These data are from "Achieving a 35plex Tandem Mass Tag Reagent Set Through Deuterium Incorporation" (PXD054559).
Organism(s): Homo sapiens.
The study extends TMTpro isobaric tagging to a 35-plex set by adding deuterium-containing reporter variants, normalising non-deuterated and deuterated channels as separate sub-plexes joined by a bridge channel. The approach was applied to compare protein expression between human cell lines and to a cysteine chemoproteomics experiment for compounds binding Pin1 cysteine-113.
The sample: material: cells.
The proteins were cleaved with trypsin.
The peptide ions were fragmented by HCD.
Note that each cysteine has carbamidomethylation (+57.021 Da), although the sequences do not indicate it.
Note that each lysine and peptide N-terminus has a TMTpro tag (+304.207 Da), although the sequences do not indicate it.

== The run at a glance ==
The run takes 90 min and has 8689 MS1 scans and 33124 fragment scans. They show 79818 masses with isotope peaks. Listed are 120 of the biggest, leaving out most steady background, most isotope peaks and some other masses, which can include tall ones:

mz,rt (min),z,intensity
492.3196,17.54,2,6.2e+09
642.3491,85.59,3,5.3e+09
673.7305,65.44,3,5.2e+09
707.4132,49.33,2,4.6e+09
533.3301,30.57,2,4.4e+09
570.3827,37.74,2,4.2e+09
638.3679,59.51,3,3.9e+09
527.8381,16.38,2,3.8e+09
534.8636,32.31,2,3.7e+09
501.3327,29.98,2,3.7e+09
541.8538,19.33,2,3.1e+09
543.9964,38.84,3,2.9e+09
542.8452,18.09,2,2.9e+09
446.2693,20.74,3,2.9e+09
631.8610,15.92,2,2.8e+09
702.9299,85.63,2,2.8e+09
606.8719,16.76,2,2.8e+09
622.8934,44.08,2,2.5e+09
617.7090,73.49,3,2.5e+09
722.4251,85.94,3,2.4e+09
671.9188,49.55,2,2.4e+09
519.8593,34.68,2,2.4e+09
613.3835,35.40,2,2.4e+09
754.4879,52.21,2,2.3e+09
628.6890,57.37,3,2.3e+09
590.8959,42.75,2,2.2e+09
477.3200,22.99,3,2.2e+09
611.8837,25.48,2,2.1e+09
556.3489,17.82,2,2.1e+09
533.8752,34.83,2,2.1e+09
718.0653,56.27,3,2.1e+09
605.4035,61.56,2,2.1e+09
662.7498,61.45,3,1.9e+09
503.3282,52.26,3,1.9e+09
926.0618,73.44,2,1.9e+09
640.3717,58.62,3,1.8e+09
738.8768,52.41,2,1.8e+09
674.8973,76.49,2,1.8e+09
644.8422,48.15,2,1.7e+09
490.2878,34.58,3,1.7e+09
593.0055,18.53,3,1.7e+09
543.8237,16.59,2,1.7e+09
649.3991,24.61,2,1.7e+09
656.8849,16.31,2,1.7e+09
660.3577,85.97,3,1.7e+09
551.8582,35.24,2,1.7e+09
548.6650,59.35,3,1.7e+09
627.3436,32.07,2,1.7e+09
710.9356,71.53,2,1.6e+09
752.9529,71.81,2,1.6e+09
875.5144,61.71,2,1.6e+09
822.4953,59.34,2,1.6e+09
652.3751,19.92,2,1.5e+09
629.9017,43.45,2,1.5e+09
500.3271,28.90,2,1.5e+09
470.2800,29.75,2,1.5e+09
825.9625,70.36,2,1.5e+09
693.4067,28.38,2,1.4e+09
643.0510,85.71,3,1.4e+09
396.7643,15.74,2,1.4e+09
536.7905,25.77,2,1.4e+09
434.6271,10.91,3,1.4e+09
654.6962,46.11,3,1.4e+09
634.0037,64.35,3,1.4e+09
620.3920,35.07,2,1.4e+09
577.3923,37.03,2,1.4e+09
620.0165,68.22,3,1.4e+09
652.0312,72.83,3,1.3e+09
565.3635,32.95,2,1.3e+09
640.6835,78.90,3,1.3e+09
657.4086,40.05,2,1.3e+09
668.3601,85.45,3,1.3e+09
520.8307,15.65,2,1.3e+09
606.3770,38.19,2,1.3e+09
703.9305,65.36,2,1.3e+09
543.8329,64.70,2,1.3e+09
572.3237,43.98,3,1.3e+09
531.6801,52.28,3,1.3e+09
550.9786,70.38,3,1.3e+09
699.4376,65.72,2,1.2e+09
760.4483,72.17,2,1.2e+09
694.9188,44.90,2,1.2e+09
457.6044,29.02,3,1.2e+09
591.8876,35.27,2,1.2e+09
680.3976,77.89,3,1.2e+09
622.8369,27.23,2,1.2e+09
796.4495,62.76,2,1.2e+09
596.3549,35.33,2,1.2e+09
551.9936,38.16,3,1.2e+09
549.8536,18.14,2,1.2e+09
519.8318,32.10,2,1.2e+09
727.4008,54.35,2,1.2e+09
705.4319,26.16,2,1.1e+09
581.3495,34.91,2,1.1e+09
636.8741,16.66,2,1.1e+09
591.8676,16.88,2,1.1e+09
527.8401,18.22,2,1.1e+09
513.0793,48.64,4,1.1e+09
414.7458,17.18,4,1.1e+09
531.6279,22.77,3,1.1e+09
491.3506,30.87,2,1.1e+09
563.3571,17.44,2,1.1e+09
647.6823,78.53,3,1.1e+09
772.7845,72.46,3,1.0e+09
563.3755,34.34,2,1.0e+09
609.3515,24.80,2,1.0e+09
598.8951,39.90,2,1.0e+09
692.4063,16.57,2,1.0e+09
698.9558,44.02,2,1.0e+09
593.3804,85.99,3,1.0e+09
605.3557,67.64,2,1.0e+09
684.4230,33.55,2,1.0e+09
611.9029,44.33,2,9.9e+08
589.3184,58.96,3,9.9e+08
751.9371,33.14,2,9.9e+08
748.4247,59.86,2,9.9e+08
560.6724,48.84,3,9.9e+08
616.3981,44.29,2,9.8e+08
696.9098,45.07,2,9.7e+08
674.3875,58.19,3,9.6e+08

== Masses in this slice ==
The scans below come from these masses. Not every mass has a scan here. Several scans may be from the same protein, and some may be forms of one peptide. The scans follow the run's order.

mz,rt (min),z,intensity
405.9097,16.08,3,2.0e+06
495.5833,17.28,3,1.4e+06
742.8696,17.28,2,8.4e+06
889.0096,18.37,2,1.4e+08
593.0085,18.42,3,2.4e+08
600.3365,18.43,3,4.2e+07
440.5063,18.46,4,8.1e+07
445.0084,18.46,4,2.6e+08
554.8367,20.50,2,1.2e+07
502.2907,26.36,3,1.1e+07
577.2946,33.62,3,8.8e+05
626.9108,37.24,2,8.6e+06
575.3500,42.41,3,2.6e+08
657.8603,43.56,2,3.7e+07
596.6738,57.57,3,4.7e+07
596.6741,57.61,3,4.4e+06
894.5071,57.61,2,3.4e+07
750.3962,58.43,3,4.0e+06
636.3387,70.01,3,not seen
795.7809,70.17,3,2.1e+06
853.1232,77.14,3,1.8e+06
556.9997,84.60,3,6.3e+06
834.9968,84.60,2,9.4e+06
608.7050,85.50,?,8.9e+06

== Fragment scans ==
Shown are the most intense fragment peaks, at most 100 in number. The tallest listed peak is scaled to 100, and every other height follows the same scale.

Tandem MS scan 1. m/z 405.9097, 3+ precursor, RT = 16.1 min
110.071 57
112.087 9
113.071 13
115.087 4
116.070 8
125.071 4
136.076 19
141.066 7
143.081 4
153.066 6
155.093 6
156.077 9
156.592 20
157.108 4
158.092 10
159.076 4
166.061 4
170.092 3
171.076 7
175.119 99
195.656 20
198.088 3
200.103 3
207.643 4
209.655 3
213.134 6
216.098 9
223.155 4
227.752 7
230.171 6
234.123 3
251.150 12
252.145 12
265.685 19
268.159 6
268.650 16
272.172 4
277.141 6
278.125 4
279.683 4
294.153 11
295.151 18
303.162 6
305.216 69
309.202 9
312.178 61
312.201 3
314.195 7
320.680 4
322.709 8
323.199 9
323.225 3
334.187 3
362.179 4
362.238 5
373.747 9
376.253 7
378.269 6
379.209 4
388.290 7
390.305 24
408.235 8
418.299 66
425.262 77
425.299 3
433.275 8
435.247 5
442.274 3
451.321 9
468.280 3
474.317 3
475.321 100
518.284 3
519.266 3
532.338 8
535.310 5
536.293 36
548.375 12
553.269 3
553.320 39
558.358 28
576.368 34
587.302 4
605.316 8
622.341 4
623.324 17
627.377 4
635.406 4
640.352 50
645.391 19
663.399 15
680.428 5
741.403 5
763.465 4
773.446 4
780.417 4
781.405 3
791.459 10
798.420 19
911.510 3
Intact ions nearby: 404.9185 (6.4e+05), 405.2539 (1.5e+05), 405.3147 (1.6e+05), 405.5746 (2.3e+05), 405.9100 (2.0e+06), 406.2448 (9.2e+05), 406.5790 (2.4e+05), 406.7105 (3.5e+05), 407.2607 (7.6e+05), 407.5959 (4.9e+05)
Proposed peptide: LGTSQLHR, very strong, 99%
Assignments:
ion	m/z
imm H	110.07
imm R-NH3	112.09
internal GT-H2O	141.07
y2^2	156.59
y1-H2O	157.11
y1-NH3	158.09
internal GT	159.08
y1	175.12
internal SQ-H2O	198.09
y3^2	213.13
internal SQ	216.10
internal LH-CO	223.16
internal LH	251.15
y4-NH3^2	268.65
y2-NH3	295.15
tag ion	305.22
y2	312.18
y5^2	320.68
internal QLH	379.21
a1	390.31
y3-NH3	408.24
b1	418.30
y3	425.26
b2	475.32
y4-H2O	535.31
y4-NH3	536.29
a3	548.38
y4	553.32
b3-H2O	558.36
b3	576.37
y5-H2O	622.34
y5-NH3	623.32
a4	635.41
y5	640.35
b4-H2O	645.39
b4	663.40
y6	741.40
a5	763.47
b5-H2O	773.45
y7-H2O	780.42
b5	791.46
y7	798.42

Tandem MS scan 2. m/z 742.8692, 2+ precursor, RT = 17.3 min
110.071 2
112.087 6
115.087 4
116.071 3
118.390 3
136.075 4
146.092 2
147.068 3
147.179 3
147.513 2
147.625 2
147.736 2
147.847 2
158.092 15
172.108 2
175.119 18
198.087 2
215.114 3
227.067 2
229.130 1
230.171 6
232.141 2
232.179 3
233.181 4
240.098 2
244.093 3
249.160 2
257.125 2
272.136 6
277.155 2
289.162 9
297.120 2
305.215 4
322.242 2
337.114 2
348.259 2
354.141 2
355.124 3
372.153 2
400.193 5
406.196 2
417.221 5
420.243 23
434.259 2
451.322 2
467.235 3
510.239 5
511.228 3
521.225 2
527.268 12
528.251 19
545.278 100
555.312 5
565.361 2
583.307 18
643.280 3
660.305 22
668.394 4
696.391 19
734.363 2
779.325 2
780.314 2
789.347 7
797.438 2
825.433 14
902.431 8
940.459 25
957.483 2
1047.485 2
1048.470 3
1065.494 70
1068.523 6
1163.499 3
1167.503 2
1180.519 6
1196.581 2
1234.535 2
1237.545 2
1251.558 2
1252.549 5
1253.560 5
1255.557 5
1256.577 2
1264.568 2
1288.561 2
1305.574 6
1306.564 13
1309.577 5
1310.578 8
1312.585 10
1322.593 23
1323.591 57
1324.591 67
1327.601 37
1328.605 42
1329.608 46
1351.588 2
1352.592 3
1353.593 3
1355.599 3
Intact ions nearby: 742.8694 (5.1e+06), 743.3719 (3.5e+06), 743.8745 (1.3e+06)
Proposed peptide: DYLEDQQGGR, very strong, 99%
Assignments:
ion	m/z
imm R-NH3	112.09
imm Y	136.08
y1-NH3	158.09
y1	175.12
y2-NH3	215.11
internal QQ-CO	229.13
y2	232.14
internal DQ	244.09
internal YL-CO	249.16
internal QQ	257.13
y3-NH3	272.14
internal YL	277.16
y3	289.16
tag ion	305.22
internal DQQ	372.15
y4-NH3	400.19
internal YLE	406.20
y4	417.22
b1	420.24
internal YLED	521.23
y5-NH3	528.25
y5	545.28
a2	555.31
b2	583.31
y6-NH3	643.28
y6	660.31
a3	668.39
b3	696.39
precursor-NH3^2	734.36
y7	789.35
a4	797.44
b4	825.43
y8	902.43
b5	940.46
y9-H2O	1047.49
y9-NH3	1048.47
y9	1065.49
b6	1068.52
b7	1196.58

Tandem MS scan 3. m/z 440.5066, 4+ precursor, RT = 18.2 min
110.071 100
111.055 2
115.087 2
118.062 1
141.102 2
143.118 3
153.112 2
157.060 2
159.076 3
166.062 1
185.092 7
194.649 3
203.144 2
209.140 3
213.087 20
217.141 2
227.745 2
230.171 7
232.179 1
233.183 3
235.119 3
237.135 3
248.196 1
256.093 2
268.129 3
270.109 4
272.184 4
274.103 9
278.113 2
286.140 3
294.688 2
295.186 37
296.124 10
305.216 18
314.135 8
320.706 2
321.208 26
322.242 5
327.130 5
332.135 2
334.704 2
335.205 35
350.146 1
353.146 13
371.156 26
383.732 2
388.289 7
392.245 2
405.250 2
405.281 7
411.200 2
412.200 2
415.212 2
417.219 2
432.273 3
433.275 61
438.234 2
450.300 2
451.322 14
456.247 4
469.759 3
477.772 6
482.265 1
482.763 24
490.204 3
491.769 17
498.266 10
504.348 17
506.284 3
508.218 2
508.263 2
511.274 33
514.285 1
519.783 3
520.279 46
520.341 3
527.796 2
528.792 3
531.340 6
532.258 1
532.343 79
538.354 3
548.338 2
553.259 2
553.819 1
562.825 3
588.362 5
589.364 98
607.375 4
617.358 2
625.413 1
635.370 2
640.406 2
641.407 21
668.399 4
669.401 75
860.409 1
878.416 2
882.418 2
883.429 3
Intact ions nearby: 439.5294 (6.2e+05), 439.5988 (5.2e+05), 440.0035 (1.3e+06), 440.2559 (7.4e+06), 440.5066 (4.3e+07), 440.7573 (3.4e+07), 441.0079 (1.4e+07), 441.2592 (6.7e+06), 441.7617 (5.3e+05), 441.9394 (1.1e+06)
Proposed peptide: QVHPDTGIS[-18.0106]SK, weak, 45%; alternatively QVHPDT[-18.0106]GISSK, very weak, 25%; alternatively QVHPD[-18.0106]TGISSK, very weak, 10%; alternatively QVHPDTGISS[-18.0106]K, very weak, 5%
Assignments under the best match:
ion	m/z
imm H	110.07
internal S[-18.0106]S	157.06
internal TG	159.08
internal PD-CO	185.09
internal VH-CO	209.14
internal PD	213.09
internal HP	235.12
internal VH	237.14
internal DTG-H2O	256.09
internal DTG	274.10
y3-H2O^2	295.19
internal PDT-H2O	296.12
tag ion	305.22
internal PDT	314.14
b3^2	335.21
internal HPD	350.15
internal PDTG	371.16
b4^2	383.73
a1	405.28
b1	433.28
y1	451.32
b6-H2O^2	482.76
b6^2	491.77
a2	504.35
b7-H2O^2	511.27
b7^2	520.28
y2-H2O	520.34
b2	532.34
y2	538.35
internal PDTGIS[-18.0106]	553.26
y3-H2O	589.36
y3	607.38
a3	641.41
b3	669.40

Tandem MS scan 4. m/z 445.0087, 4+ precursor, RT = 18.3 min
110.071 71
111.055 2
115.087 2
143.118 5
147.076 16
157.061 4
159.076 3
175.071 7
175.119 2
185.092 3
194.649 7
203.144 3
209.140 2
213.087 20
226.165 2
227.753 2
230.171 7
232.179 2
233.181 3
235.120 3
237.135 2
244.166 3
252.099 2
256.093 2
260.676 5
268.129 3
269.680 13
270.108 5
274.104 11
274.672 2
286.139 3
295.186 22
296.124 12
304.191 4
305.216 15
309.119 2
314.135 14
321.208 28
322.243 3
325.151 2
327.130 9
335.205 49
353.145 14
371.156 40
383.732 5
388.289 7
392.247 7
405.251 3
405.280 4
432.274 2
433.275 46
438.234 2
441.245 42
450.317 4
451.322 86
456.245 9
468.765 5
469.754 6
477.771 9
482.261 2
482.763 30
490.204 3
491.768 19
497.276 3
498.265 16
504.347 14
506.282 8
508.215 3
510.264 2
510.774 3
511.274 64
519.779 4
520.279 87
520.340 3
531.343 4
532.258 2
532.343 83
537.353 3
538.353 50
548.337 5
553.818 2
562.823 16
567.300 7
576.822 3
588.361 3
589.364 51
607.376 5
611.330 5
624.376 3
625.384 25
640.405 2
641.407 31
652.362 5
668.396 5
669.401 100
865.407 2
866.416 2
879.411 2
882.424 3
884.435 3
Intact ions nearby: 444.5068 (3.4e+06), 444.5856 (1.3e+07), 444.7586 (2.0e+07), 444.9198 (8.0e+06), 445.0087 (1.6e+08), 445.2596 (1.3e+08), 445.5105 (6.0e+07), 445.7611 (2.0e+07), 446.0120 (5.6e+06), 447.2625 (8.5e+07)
Proposed peptide: QVHPDTGISSK, very strong, 99%
Assignments:
ion	m/z
imm H	110.07
internal SS-CO	147.08
internal SS-H2O	157.06
internal TG	159.08
internal SS	175.07
internal PD-CO	185.09
internal VH-CO	209.14
internal PD	213.09
y1^2	226.17
internal HP	235.12
internal VH	237.14
internal DTG-H2O	256.09
y2-H2O^2	260.68
y2^2	269.68
internal DTG	274.10
internal PDT-H2O	296.12
y3-H2O^2	304.19
tag ion	305.22
internal PDT	314.14
b3^2	335.21
internal PDTG	371.16
b4^2	383.73
a1	405.28
b1	433.28
b5^2	441.25
y1	451.32
b6-H2O^2	482.76
b6^2	491.77
a2	504.35
y7^2	506.28
b7-H2O^2	511.27
b7^2	520.28
y2-H2O	520.34
b2	532.34
y2	538.35
b8^2	576.82
y3-H2O	607.38
b9-H2O^2	611.33
y3	625.38
a3	641.41
b3	669.40

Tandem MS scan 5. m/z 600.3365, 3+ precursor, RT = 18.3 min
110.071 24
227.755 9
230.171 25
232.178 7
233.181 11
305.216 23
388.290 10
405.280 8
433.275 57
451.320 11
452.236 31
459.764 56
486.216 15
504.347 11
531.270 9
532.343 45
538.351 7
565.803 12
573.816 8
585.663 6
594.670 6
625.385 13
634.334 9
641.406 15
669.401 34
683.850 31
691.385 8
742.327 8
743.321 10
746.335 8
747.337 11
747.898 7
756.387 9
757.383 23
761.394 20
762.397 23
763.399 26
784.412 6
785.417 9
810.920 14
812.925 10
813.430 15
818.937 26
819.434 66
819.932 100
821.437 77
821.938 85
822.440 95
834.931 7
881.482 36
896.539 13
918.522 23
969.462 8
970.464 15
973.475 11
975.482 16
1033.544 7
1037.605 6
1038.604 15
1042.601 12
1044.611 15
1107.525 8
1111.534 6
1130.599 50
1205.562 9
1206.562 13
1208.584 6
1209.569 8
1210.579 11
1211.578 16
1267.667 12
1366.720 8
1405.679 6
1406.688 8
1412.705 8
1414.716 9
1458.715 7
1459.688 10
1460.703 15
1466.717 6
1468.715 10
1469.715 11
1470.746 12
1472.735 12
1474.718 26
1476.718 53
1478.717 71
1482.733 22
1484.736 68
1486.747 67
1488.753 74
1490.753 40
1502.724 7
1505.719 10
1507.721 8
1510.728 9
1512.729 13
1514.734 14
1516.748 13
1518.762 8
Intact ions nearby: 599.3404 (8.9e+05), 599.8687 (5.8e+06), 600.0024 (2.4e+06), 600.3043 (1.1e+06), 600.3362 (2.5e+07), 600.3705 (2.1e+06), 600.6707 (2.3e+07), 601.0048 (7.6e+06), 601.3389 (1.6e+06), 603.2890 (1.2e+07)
Compared with scan 4, this peptide measures about 21.98 Da heavier. The peaks in common include that scan's b1, b2, b3, y1, y2 and y3. Shifted by that mass, divided by the ion's charge: that scan's b5^2 to 452.24, b7^2 to 531.27.
Proposed peptide: QVHPDTGISSK + a sodium ion in place of a proton (+21.982 Da) (site open), strong, 90%
Assignments:
ion	m/z
imm H	110.07
tag ion	305.22
a1	405.28
b1	433.28
y1	451.32
b5^2	452.24
a2	504.35
b7^2	531.27
b2	532.34
y2	538.35
y8^2	565.80
y3	625.39
y9^2	634.33
a3	641.41
b3	669.40
y6	896.54
y7	1033.54
y8	1130.60
y9	1267.67
y10	1366.72

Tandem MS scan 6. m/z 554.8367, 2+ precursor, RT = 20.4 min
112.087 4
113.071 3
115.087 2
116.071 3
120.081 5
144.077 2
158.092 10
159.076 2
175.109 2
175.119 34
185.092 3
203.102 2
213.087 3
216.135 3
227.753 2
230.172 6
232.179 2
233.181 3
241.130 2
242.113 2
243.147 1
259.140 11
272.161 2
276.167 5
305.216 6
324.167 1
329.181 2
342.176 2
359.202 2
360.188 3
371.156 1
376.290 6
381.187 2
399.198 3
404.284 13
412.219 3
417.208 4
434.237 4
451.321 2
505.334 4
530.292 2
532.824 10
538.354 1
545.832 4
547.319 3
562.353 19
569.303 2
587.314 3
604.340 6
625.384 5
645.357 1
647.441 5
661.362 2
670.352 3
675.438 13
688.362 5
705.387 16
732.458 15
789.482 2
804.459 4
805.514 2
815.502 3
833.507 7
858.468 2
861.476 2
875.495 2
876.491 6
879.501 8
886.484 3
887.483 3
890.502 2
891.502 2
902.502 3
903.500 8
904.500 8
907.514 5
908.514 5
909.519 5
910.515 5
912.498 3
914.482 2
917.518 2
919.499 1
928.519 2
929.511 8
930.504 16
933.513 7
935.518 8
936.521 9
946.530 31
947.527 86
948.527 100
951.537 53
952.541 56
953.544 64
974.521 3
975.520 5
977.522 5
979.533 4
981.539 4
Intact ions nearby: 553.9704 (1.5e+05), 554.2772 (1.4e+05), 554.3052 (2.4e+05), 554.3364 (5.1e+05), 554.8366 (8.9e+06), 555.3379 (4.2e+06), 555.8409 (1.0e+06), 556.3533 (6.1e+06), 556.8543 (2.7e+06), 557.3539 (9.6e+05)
Proposed peptide: VTGLGTTR, very strong, 99%
Assignments:
ion	m/z
imm R-NH3	112.09
y1-NH3	158.09
y1	175.12
y2-NH3	259.14
internal TGL	272.16
y2	276.17
tag ion	305.22
internal TGLG	329.18
y3-H2O	359.20
y3-NH3	360.19
a1	376.29
b1	404.28
y4-NH3	417.21
y4	434.24
b2	505.33
y5-NH3	530.29
precursor-H2O^2	545.83
y5	547.32
b3	562.35
y6-NH3	587.31
y6	604.34
a4	647.44
b4	675.44
y7-NH3	688.36
y7	705.39
b5	732.46
a6	805.51
b6-H2O	815.50
b6	833.51

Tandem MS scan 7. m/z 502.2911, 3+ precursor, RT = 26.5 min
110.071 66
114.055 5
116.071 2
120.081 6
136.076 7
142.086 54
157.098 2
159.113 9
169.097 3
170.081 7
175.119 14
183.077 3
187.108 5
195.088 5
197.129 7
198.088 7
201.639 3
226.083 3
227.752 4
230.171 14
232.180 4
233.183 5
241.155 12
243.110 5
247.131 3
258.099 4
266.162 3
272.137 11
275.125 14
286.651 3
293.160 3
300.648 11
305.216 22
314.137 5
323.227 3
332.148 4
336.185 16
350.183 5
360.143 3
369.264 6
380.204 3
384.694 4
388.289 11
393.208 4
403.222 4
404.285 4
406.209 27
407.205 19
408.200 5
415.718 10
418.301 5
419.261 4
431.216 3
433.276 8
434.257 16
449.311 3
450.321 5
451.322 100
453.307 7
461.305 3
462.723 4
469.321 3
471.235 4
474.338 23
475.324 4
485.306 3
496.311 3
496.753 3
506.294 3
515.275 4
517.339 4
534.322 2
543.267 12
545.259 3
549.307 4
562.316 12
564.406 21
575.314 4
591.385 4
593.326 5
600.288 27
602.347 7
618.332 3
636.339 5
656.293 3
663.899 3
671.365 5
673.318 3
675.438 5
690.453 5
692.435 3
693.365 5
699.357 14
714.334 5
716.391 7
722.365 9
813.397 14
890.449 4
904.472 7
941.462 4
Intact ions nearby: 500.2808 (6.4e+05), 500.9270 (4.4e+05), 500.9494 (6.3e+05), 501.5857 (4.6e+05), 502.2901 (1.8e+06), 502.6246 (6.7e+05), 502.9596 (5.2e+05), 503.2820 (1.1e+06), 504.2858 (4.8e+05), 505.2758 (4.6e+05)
Proposed peptide: CHPNQIK, moderate, 70%
Assignments:
ion	m/z
imm H	110.07
tag ion	305.22
b3^2	350.18
b4^2	407.21
y1	451.32
b5-NH3^2	462.72
b5^2	471.24
y2	564.41
a3	671.37
y3-NH3	675.44
b3	699.36
b4	813.40
b5	941.46

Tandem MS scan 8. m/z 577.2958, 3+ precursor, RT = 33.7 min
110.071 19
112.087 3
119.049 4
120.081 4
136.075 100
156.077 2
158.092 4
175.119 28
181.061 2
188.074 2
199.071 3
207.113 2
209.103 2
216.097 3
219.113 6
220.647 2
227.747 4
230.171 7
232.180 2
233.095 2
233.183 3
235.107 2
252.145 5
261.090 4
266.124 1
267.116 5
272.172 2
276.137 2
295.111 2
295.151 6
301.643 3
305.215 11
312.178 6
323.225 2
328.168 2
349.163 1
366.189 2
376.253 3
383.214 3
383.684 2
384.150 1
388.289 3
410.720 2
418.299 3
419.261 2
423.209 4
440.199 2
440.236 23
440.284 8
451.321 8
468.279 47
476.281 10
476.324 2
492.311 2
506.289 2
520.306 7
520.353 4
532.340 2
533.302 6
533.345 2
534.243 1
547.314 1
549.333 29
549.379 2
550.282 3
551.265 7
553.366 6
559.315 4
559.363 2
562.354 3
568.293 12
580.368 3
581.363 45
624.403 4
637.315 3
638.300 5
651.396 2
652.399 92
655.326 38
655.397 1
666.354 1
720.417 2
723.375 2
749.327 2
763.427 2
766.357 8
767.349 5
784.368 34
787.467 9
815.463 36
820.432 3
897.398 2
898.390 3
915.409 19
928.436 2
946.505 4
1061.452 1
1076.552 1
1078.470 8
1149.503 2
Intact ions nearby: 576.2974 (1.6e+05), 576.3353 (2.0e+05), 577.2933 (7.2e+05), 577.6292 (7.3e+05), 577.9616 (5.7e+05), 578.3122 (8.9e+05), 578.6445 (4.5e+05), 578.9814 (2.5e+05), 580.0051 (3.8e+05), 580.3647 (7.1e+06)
Proposed peptide: YIAYMESQGAHR, very strong, 99%
Assignments:
ion	m/z
imm H	110.07
imm R-NH3	112.09
imm Y	136.08
y1-NH3	158.09
y1	175.12
internal AY-CO	207.11
internal AH	209.10
internal SQ	216.10
internal ME-CO	233.10
internal AY	235.11
internal ME	261.09
internal GAH	266.12
internal YM-CO	267.12
y5-NH3^2	276.14
internal YM	295.11
y2-NH3	295.15
tag ion	305.22
y2	312.18
y6^2	328.17
y3-NH3	366.19
y3	383.21
y7-H2O^2	383.68
y4-NH3	423.21
y4	440.24
a1	440.28
b1	468.28
y5-NH3	551.27
a2	553.37
y5	568.29
b2	581.36
a3	624.40
y6-H2O	637.32
y6-NH3	638.30
b3	652.40
y6	655.33
y7-H2O	766.36
y7-NH3	767.35
y7	784.37
a4	787.47
b4	815.46
y8-H2O	897.40
y8-NH3	898.39
y8	915.41
b5	946.51
y9-NH3	1061.45
y9	1078.47
y10	1149.50

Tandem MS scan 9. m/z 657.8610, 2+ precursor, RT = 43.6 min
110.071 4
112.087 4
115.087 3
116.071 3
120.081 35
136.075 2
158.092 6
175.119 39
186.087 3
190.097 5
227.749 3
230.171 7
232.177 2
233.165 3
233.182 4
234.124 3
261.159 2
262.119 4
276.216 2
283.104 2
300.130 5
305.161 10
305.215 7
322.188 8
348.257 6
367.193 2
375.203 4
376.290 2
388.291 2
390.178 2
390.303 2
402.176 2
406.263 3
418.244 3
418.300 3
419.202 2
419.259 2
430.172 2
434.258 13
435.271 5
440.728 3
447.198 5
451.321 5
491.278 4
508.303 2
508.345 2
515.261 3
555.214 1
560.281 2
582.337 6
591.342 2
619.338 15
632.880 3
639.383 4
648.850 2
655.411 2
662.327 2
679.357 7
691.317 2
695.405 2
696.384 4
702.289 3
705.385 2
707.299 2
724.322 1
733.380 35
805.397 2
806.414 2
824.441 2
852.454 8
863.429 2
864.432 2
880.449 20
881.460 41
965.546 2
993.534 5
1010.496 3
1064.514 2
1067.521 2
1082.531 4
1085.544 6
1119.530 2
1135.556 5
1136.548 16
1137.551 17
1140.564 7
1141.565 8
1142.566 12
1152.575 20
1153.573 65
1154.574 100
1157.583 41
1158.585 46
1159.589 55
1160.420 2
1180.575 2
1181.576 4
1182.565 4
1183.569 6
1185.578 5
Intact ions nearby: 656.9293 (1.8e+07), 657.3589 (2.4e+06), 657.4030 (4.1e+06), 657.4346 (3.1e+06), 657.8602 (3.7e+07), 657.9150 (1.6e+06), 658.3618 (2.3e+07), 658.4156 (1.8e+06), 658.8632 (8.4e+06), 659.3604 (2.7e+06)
Proposed peptide: EGQNFIFR, very strong, 99%
Assignments:
ion	m/z
imm R-NH3	112.09
imm F	120.08
y1-NH3	158.09
y1	175.12
internal GQN	300.13
y2-NH3	305.16
tag ion	305.22
y2	322.19
internal NFI	375.20
internal QNF	390.18
a1	406.26
y3-NH3	418.24
b1	434.26
y3	435.27
internal GQNF	447.20
b2	491.28
y4	582.34
a3	591.34
b3	619.34
precursor-H2O^2	648.85
y5-NH3	679.36
y5	696.38
a4	705.39
b4	733.38
y6	824.44
a5	852.45
b5-NH3	863.43
y7-NH3	864.43
b5	880.45
y7	881.46
b6	993.53

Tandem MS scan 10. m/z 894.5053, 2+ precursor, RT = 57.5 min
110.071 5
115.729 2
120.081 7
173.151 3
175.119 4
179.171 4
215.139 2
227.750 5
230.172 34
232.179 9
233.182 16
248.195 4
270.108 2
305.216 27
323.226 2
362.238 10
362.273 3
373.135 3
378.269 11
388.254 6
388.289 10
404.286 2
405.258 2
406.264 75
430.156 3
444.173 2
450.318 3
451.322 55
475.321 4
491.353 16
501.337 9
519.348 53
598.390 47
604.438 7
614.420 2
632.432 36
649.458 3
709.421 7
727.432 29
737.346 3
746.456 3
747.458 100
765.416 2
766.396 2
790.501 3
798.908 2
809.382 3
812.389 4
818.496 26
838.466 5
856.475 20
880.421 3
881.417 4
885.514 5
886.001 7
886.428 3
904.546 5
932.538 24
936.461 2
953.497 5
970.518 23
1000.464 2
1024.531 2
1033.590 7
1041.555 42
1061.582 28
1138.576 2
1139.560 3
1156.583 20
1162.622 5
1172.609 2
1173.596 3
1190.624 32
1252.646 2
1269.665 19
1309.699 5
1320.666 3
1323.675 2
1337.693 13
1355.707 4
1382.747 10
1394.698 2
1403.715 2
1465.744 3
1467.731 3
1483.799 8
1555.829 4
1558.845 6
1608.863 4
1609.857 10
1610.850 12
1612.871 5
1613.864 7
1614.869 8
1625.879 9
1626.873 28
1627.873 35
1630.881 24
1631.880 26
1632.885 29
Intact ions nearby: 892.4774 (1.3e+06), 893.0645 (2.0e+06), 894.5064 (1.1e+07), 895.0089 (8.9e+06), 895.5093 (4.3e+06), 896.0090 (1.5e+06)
Proposed peptide: TILDANEEFK, very strong, 99%
Assignments:
ion	m/z
imm F	120.08
tag ion	305.22
internal NEE	373.14
a1	378.27
b1	406.26
internal DANE	430.16
internal ANEE	444.17
y1	451.32
a2	491.35
b2-H2O	501.34
b2	519.35
y2	598.39
a3	604.44
b3-H2O	614.42
b3	632.43
y3-H2O	709.42
y3	727.43
b4	747.46
a5	790.50
b5	818.50
y4-H2O	838.47
y4	856.48
precursor-NH3^2	886.00
a6	904.55
b6	932.54
y5-NH3	953.50
y5	970.52
y6-NH3	1024.53
a7	1033.59
y6	1041.56
b7	1061.58
y7-H2O	1138.58
y7-NH3	1139.56
y7	1156.58
a8	1162.62
b8-H2O	1172.61
b8-NH3	1173.60
b8	1190.62
y8-NH3	1252.65
y8	1269.67
a9	1309.70
b9-NH3	1320.67
b9	1337.69
y9	1382.75

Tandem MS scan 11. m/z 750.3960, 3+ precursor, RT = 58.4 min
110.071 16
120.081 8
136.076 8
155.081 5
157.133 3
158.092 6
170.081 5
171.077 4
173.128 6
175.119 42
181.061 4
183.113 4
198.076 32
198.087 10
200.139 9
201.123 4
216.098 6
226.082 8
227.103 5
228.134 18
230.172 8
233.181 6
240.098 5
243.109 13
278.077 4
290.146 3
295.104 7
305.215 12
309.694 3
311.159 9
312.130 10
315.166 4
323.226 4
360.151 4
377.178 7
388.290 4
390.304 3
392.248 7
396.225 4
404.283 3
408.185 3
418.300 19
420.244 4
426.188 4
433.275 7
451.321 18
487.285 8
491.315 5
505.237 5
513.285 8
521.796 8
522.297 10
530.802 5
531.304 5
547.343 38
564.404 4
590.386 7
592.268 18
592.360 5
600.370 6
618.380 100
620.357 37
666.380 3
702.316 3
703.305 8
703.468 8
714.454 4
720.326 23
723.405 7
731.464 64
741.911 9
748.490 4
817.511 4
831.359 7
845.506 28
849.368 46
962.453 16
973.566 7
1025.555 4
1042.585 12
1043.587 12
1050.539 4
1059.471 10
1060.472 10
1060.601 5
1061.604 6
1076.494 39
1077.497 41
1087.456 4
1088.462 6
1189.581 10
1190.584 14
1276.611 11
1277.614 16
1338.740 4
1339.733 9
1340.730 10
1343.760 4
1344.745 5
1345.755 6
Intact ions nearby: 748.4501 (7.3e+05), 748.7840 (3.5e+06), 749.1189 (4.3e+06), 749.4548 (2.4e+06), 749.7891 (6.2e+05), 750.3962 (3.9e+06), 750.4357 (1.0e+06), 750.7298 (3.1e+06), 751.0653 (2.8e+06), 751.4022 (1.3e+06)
Proposed peptide: LEALNQSINIEQSQSDR, very strong, 99%
Assignments:
ion	m/z
y1-NH3	158.09
internal SI-CO	173.13
y1	175.12
internal SI-H2O	183.11
internal QS-H2O	198.09
internal LN-CO	200.14
internal SI	201.12
internal QS	216.10
internal LN	228.13
internal NQ	243.11
y2	290.15
tag ion	305.22
internal SIN	315.17
y3-NH3	360.15
y3	377.18
a1	390.30
b1	418.30
y4	505.24
b2	547.34
a3	590.39
y5	592.27
b3-H2O	600.37
b3	618.38
y6-H2O	702.32
y6-NH3	703.31
a4	703.47
y6	720.33
b4	731.46
a5	817.51
y7-H2O	831.36
b5	845.51
y7	849.37
y8	962.45
b6	973.57
b7-H2O	1042.59
b7-H2O iso1	1043.59
y9-NH3	1059.47
y9-NH3 iso1	1060.47
b7	1060.60
b7 iso1	1061.60
y9	1076.49
y9 iso1	1077.50
y10	1189.58
y10 iso1	1190.58
y11	1276.61
y11 iso1	1277.61

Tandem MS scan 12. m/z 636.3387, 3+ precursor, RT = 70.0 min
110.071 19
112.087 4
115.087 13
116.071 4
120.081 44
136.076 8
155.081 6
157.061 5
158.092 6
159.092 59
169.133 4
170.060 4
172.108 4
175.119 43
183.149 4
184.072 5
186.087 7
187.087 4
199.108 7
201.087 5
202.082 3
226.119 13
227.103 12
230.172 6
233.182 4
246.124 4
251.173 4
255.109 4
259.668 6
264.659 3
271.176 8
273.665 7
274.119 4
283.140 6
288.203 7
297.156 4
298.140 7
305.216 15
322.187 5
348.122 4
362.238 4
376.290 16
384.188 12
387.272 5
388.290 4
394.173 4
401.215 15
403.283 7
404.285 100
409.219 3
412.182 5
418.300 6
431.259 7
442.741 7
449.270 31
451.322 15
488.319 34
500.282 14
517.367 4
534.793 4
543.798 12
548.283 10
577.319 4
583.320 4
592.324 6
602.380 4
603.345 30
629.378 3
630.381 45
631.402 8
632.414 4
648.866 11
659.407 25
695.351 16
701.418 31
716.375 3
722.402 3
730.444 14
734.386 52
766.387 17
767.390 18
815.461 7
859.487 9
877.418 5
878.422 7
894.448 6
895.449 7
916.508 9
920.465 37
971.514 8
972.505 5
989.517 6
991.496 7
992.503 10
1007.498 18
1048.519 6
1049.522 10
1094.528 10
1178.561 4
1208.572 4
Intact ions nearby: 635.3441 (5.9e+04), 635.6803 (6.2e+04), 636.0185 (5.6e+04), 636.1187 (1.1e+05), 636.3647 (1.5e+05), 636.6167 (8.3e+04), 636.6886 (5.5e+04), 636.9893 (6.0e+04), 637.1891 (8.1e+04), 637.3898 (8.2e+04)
Proposed peptide: GSPLAEGPQAFFPER, very strong, 99%
Assignments:
ion	m/z
imm R-NH3	112.09
imm F	120.08
y1-NH3	158.09
y1	175.12
internal GPQ	283.14
internal PQA	297.16
tag ion	305.22
b1	362.24
y3-NH3	384.19
y3	401.22
internal EGPQ	412.18
b2-H2O	431.26
b2	449.27
y4	548.28
b4	659.41
y5	695.35
b5	730.44
y6	766.39
b6	859.49
y7-NH3	877.42
y7	894.45
b7	916.51
y8	991.50
y9	1048.52

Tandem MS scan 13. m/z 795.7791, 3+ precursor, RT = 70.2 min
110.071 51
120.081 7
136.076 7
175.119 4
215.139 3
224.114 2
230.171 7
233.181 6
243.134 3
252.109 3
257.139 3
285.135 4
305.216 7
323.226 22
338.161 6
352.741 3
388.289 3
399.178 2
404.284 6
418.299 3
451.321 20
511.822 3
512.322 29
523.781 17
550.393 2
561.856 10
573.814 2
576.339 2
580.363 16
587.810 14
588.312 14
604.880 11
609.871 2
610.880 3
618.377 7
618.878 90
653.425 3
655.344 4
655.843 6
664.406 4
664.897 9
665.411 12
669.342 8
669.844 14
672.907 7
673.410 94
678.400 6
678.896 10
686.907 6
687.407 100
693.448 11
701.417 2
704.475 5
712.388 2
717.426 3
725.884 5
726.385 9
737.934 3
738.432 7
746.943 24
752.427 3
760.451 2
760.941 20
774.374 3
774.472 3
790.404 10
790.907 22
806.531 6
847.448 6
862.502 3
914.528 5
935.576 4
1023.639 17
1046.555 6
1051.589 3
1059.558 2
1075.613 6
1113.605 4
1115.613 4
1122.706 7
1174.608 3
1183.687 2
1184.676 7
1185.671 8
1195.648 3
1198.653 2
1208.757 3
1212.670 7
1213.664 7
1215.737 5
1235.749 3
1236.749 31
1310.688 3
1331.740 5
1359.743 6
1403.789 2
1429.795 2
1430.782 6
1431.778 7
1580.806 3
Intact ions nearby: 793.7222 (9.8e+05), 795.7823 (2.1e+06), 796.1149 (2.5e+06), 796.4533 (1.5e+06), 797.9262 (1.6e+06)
Proposed peptide: RDQLNDQYLELLEK, strong, 90%
Assignments:
ion	m/z
imm Y	136.08
tag ion	305.22
y1	451.32
b6^2	523.78
b2	576.34
y2	580.36
b7^2	587.81
b7^2 iso1	588.31
b8^2	669.34
y3	693.45
b9^2	725.88
b10^2	790.40
y4	806.53
y5	935.58
b6	1046.56
b7	1174.61

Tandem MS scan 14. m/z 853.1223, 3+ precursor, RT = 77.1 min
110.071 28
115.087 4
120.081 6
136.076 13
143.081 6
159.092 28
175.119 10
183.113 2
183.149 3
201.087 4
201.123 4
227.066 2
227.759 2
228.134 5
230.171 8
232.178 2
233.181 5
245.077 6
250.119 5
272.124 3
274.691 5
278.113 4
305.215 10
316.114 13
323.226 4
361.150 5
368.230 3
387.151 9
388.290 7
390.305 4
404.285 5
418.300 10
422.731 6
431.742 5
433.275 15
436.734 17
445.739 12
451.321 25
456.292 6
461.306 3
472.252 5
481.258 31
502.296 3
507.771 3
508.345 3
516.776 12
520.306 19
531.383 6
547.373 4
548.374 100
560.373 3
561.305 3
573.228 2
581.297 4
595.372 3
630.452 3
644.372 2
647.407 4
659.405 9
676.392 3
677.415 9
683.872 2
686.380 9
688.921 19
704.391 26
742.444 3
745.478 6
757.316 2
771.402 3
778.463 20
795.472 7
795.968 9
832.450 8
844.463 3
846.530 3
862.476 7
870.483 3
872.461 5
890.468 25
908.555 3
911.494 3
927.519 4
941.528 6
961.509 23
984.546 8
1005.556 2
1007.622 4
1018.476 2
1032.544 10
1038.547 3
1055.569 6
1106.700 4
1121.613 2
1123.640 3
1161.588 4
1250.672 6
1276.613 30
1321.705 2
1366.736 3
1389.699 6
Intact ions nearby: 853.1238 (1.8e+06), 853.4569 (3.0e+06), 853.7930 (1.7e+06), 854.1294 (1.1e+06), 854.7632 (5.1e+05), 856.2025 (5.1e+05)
Proposed peptide: QSPSWAAEDIINYTEPK, very strong, 99%
Assignments:
ion	m/z
internal AA-CO	115.09
imm Y	136.08
internal AA	143.08
imm W	159.09
internal AE	201.09
internal ED-H2O	227.07
internal IN	228.13
internal ED	245.08
internal NY-CO	250.12
internal SPS	272.12
y2^2	274.69
internal NY	278.11
tag ion	305.22
internal AED	316.11
internal AAED	387.15
b1	433.28
y1	451.32
b2-H2O	502.30
b2	520.31
y2	548.37
y3-H2O	659.41
a4	676.39
y3	677.42
b4-H2O	686.38
b4	704.39
y4	778.46
a5	862.48
b5-H2O	872.46
b5	890.47
y5	941.53
b6	961.51
b7	1032.54
y6-NH3	1038.55
y6	1055.57
b8	1161.59
b9	1276.61
b10	1389.70

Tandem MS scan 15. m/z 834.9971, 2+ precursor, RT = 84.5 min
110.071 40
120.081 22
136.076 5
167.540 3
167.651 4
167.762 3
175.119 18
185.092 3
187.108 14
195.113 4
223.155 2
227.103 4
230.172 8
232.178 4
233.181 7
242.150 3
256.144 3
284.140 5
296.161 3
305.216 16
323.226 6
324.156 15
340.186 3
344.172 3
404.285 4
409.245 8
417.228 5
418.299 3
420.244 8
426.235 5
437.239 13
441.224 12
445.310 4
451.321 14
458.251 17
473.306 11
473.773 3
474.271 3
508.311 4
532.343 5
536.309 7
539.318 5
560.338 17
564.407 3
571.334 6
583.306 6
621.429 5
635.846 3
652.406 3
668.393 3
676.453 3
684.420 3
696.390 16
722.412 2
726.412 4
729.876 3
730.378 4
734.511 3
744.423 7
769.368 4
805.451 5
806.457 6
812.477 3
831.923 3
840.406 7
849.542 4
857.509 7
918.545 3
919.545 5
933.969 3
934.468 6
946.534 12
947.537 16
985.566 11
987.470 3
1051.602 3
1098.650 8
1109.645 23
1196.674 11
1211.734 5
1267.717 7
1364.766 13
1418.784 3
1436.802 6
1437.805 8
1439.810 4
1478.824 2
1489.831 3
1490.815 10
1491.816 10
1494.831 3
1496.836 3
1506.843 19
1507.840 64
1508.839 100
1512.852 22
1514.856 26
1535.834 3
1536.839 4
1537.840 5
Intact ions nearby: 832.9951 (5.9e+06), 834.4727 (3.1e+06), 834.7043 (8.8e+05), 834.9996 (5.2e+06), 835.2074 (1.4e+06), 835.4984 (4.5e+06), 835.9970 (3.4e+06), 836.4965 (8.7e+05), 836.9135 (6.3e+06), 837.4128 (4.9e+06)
Proposed peptide: PASPSLQLLPWR, very strong, 99%
Assignments:
ion	m/z
y1	175.12
tag ion	305.22
y2-NH3	344.17
internal PSLQ	426.24
y3-NH3	441.22
a2	445.31
y3	458.25
b2	473.31
a3	532.34
internal PSLQL	539.32
b3	560.34
y4	571.33
internal PSLQLL	652.41
y5	684.42
b5-H2O	726.41
b5	744.42
y6	812.48
b6	857.51
b7	985.57
b8	1098.65
y9	1109.65
y10	1196.67
b9	1211.73
y11	1267.72

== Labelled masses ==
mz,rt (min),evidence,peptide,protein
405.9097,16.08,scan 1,LGTSQLHR,CCDC93
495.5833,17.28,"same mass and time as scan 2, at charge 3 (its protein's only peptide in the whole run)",DYLEDQQGGR,FDFT1 (rests on one peptide)
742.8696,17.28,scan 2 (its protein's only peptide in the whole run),DYLEDQQGGR,FDFT1 (rests on one peptide)
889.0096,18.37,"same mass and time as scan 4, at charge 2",QVHPDTGISSK,H2BC5 (or a close relative)
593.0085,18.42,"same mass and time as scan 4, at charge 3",QVHPDTGISSK,H2BC5 (or a close relative)
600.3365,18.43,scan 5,QVHPDTGISSK + a sodium ion in place of a proton (+21.982 Da) (site open),H2BC5 (or a close relative)
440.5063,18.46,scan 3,QVHPDTGIS[-18.0106]SK (site uncertain),H2BC5 (or a close relative)
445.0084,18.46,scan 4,QVHPDTGISSK,H2BC5 (or a close relative)
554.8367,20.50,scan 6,VTGLGTTR,HECTD1
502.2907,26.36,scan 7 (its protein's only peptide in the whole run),CHPNQIK (uncertain),"SAMD9L, if the peptide is right (rests on one peptide)"
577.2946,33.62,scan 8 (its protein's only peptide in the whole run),YIAYMESQGAHR,KDM4D (rests on one peptide)
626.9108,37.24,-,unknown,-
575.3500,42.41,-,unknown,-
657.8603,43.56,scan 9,EGQNFIFR,HECTD1
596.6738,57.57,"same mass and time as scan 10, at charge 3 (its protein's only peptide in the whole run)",TILDANEEFK,BNIP1 (rests on one peptide)
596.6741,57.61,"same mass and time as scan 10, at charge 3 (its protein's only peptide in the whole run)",TILDANEEFK,BNIP1 (rests on one peptide)
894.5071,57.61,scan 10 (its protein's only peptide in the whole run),TILDANEEFK,BNIP1 (rests on one peptide)
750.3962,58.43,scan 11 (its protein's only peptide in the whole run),LEALNQSINIEQSQSDR,MYRF (rests on one peptide)
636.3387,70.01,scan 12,GSPLAEGPQAFFPER,PPP1R13L
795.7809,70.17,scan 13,RDQLNDQYLELLEK,CCDC93
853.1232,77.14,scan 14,QSPSWAAEDIINYTEPK,HECTD1
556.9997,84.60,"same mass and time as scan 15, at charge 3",PASPSLQLLPWR,PPP1R13L
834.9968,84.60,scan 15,PASPSLQLLPWR,PPP1R13L
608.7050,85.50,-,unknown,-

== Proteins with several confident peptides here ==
- Scans 1 and 13: 2 peptides of Coiled-coil domain-containing protein 93 (CCDC93, Q567U6). These scans cover residues 309-316 and 588-601 of its 631 residues.
- Scans 6, 9 and 14: 3 peptides of E3 ubiquitin-protein ligase HECTD1 (HECTD1, Q9ULT8). These scans cover residues 1059-1066, 1823-1830 and 2494-2510 of its 2610 residues.
- Scans 12 and 15: 2 peptides of RelA-associated inhibitor (PPP1R13L, Q8WUF5). These scans cover residues 186-200 and 278-289 of its 828 residues.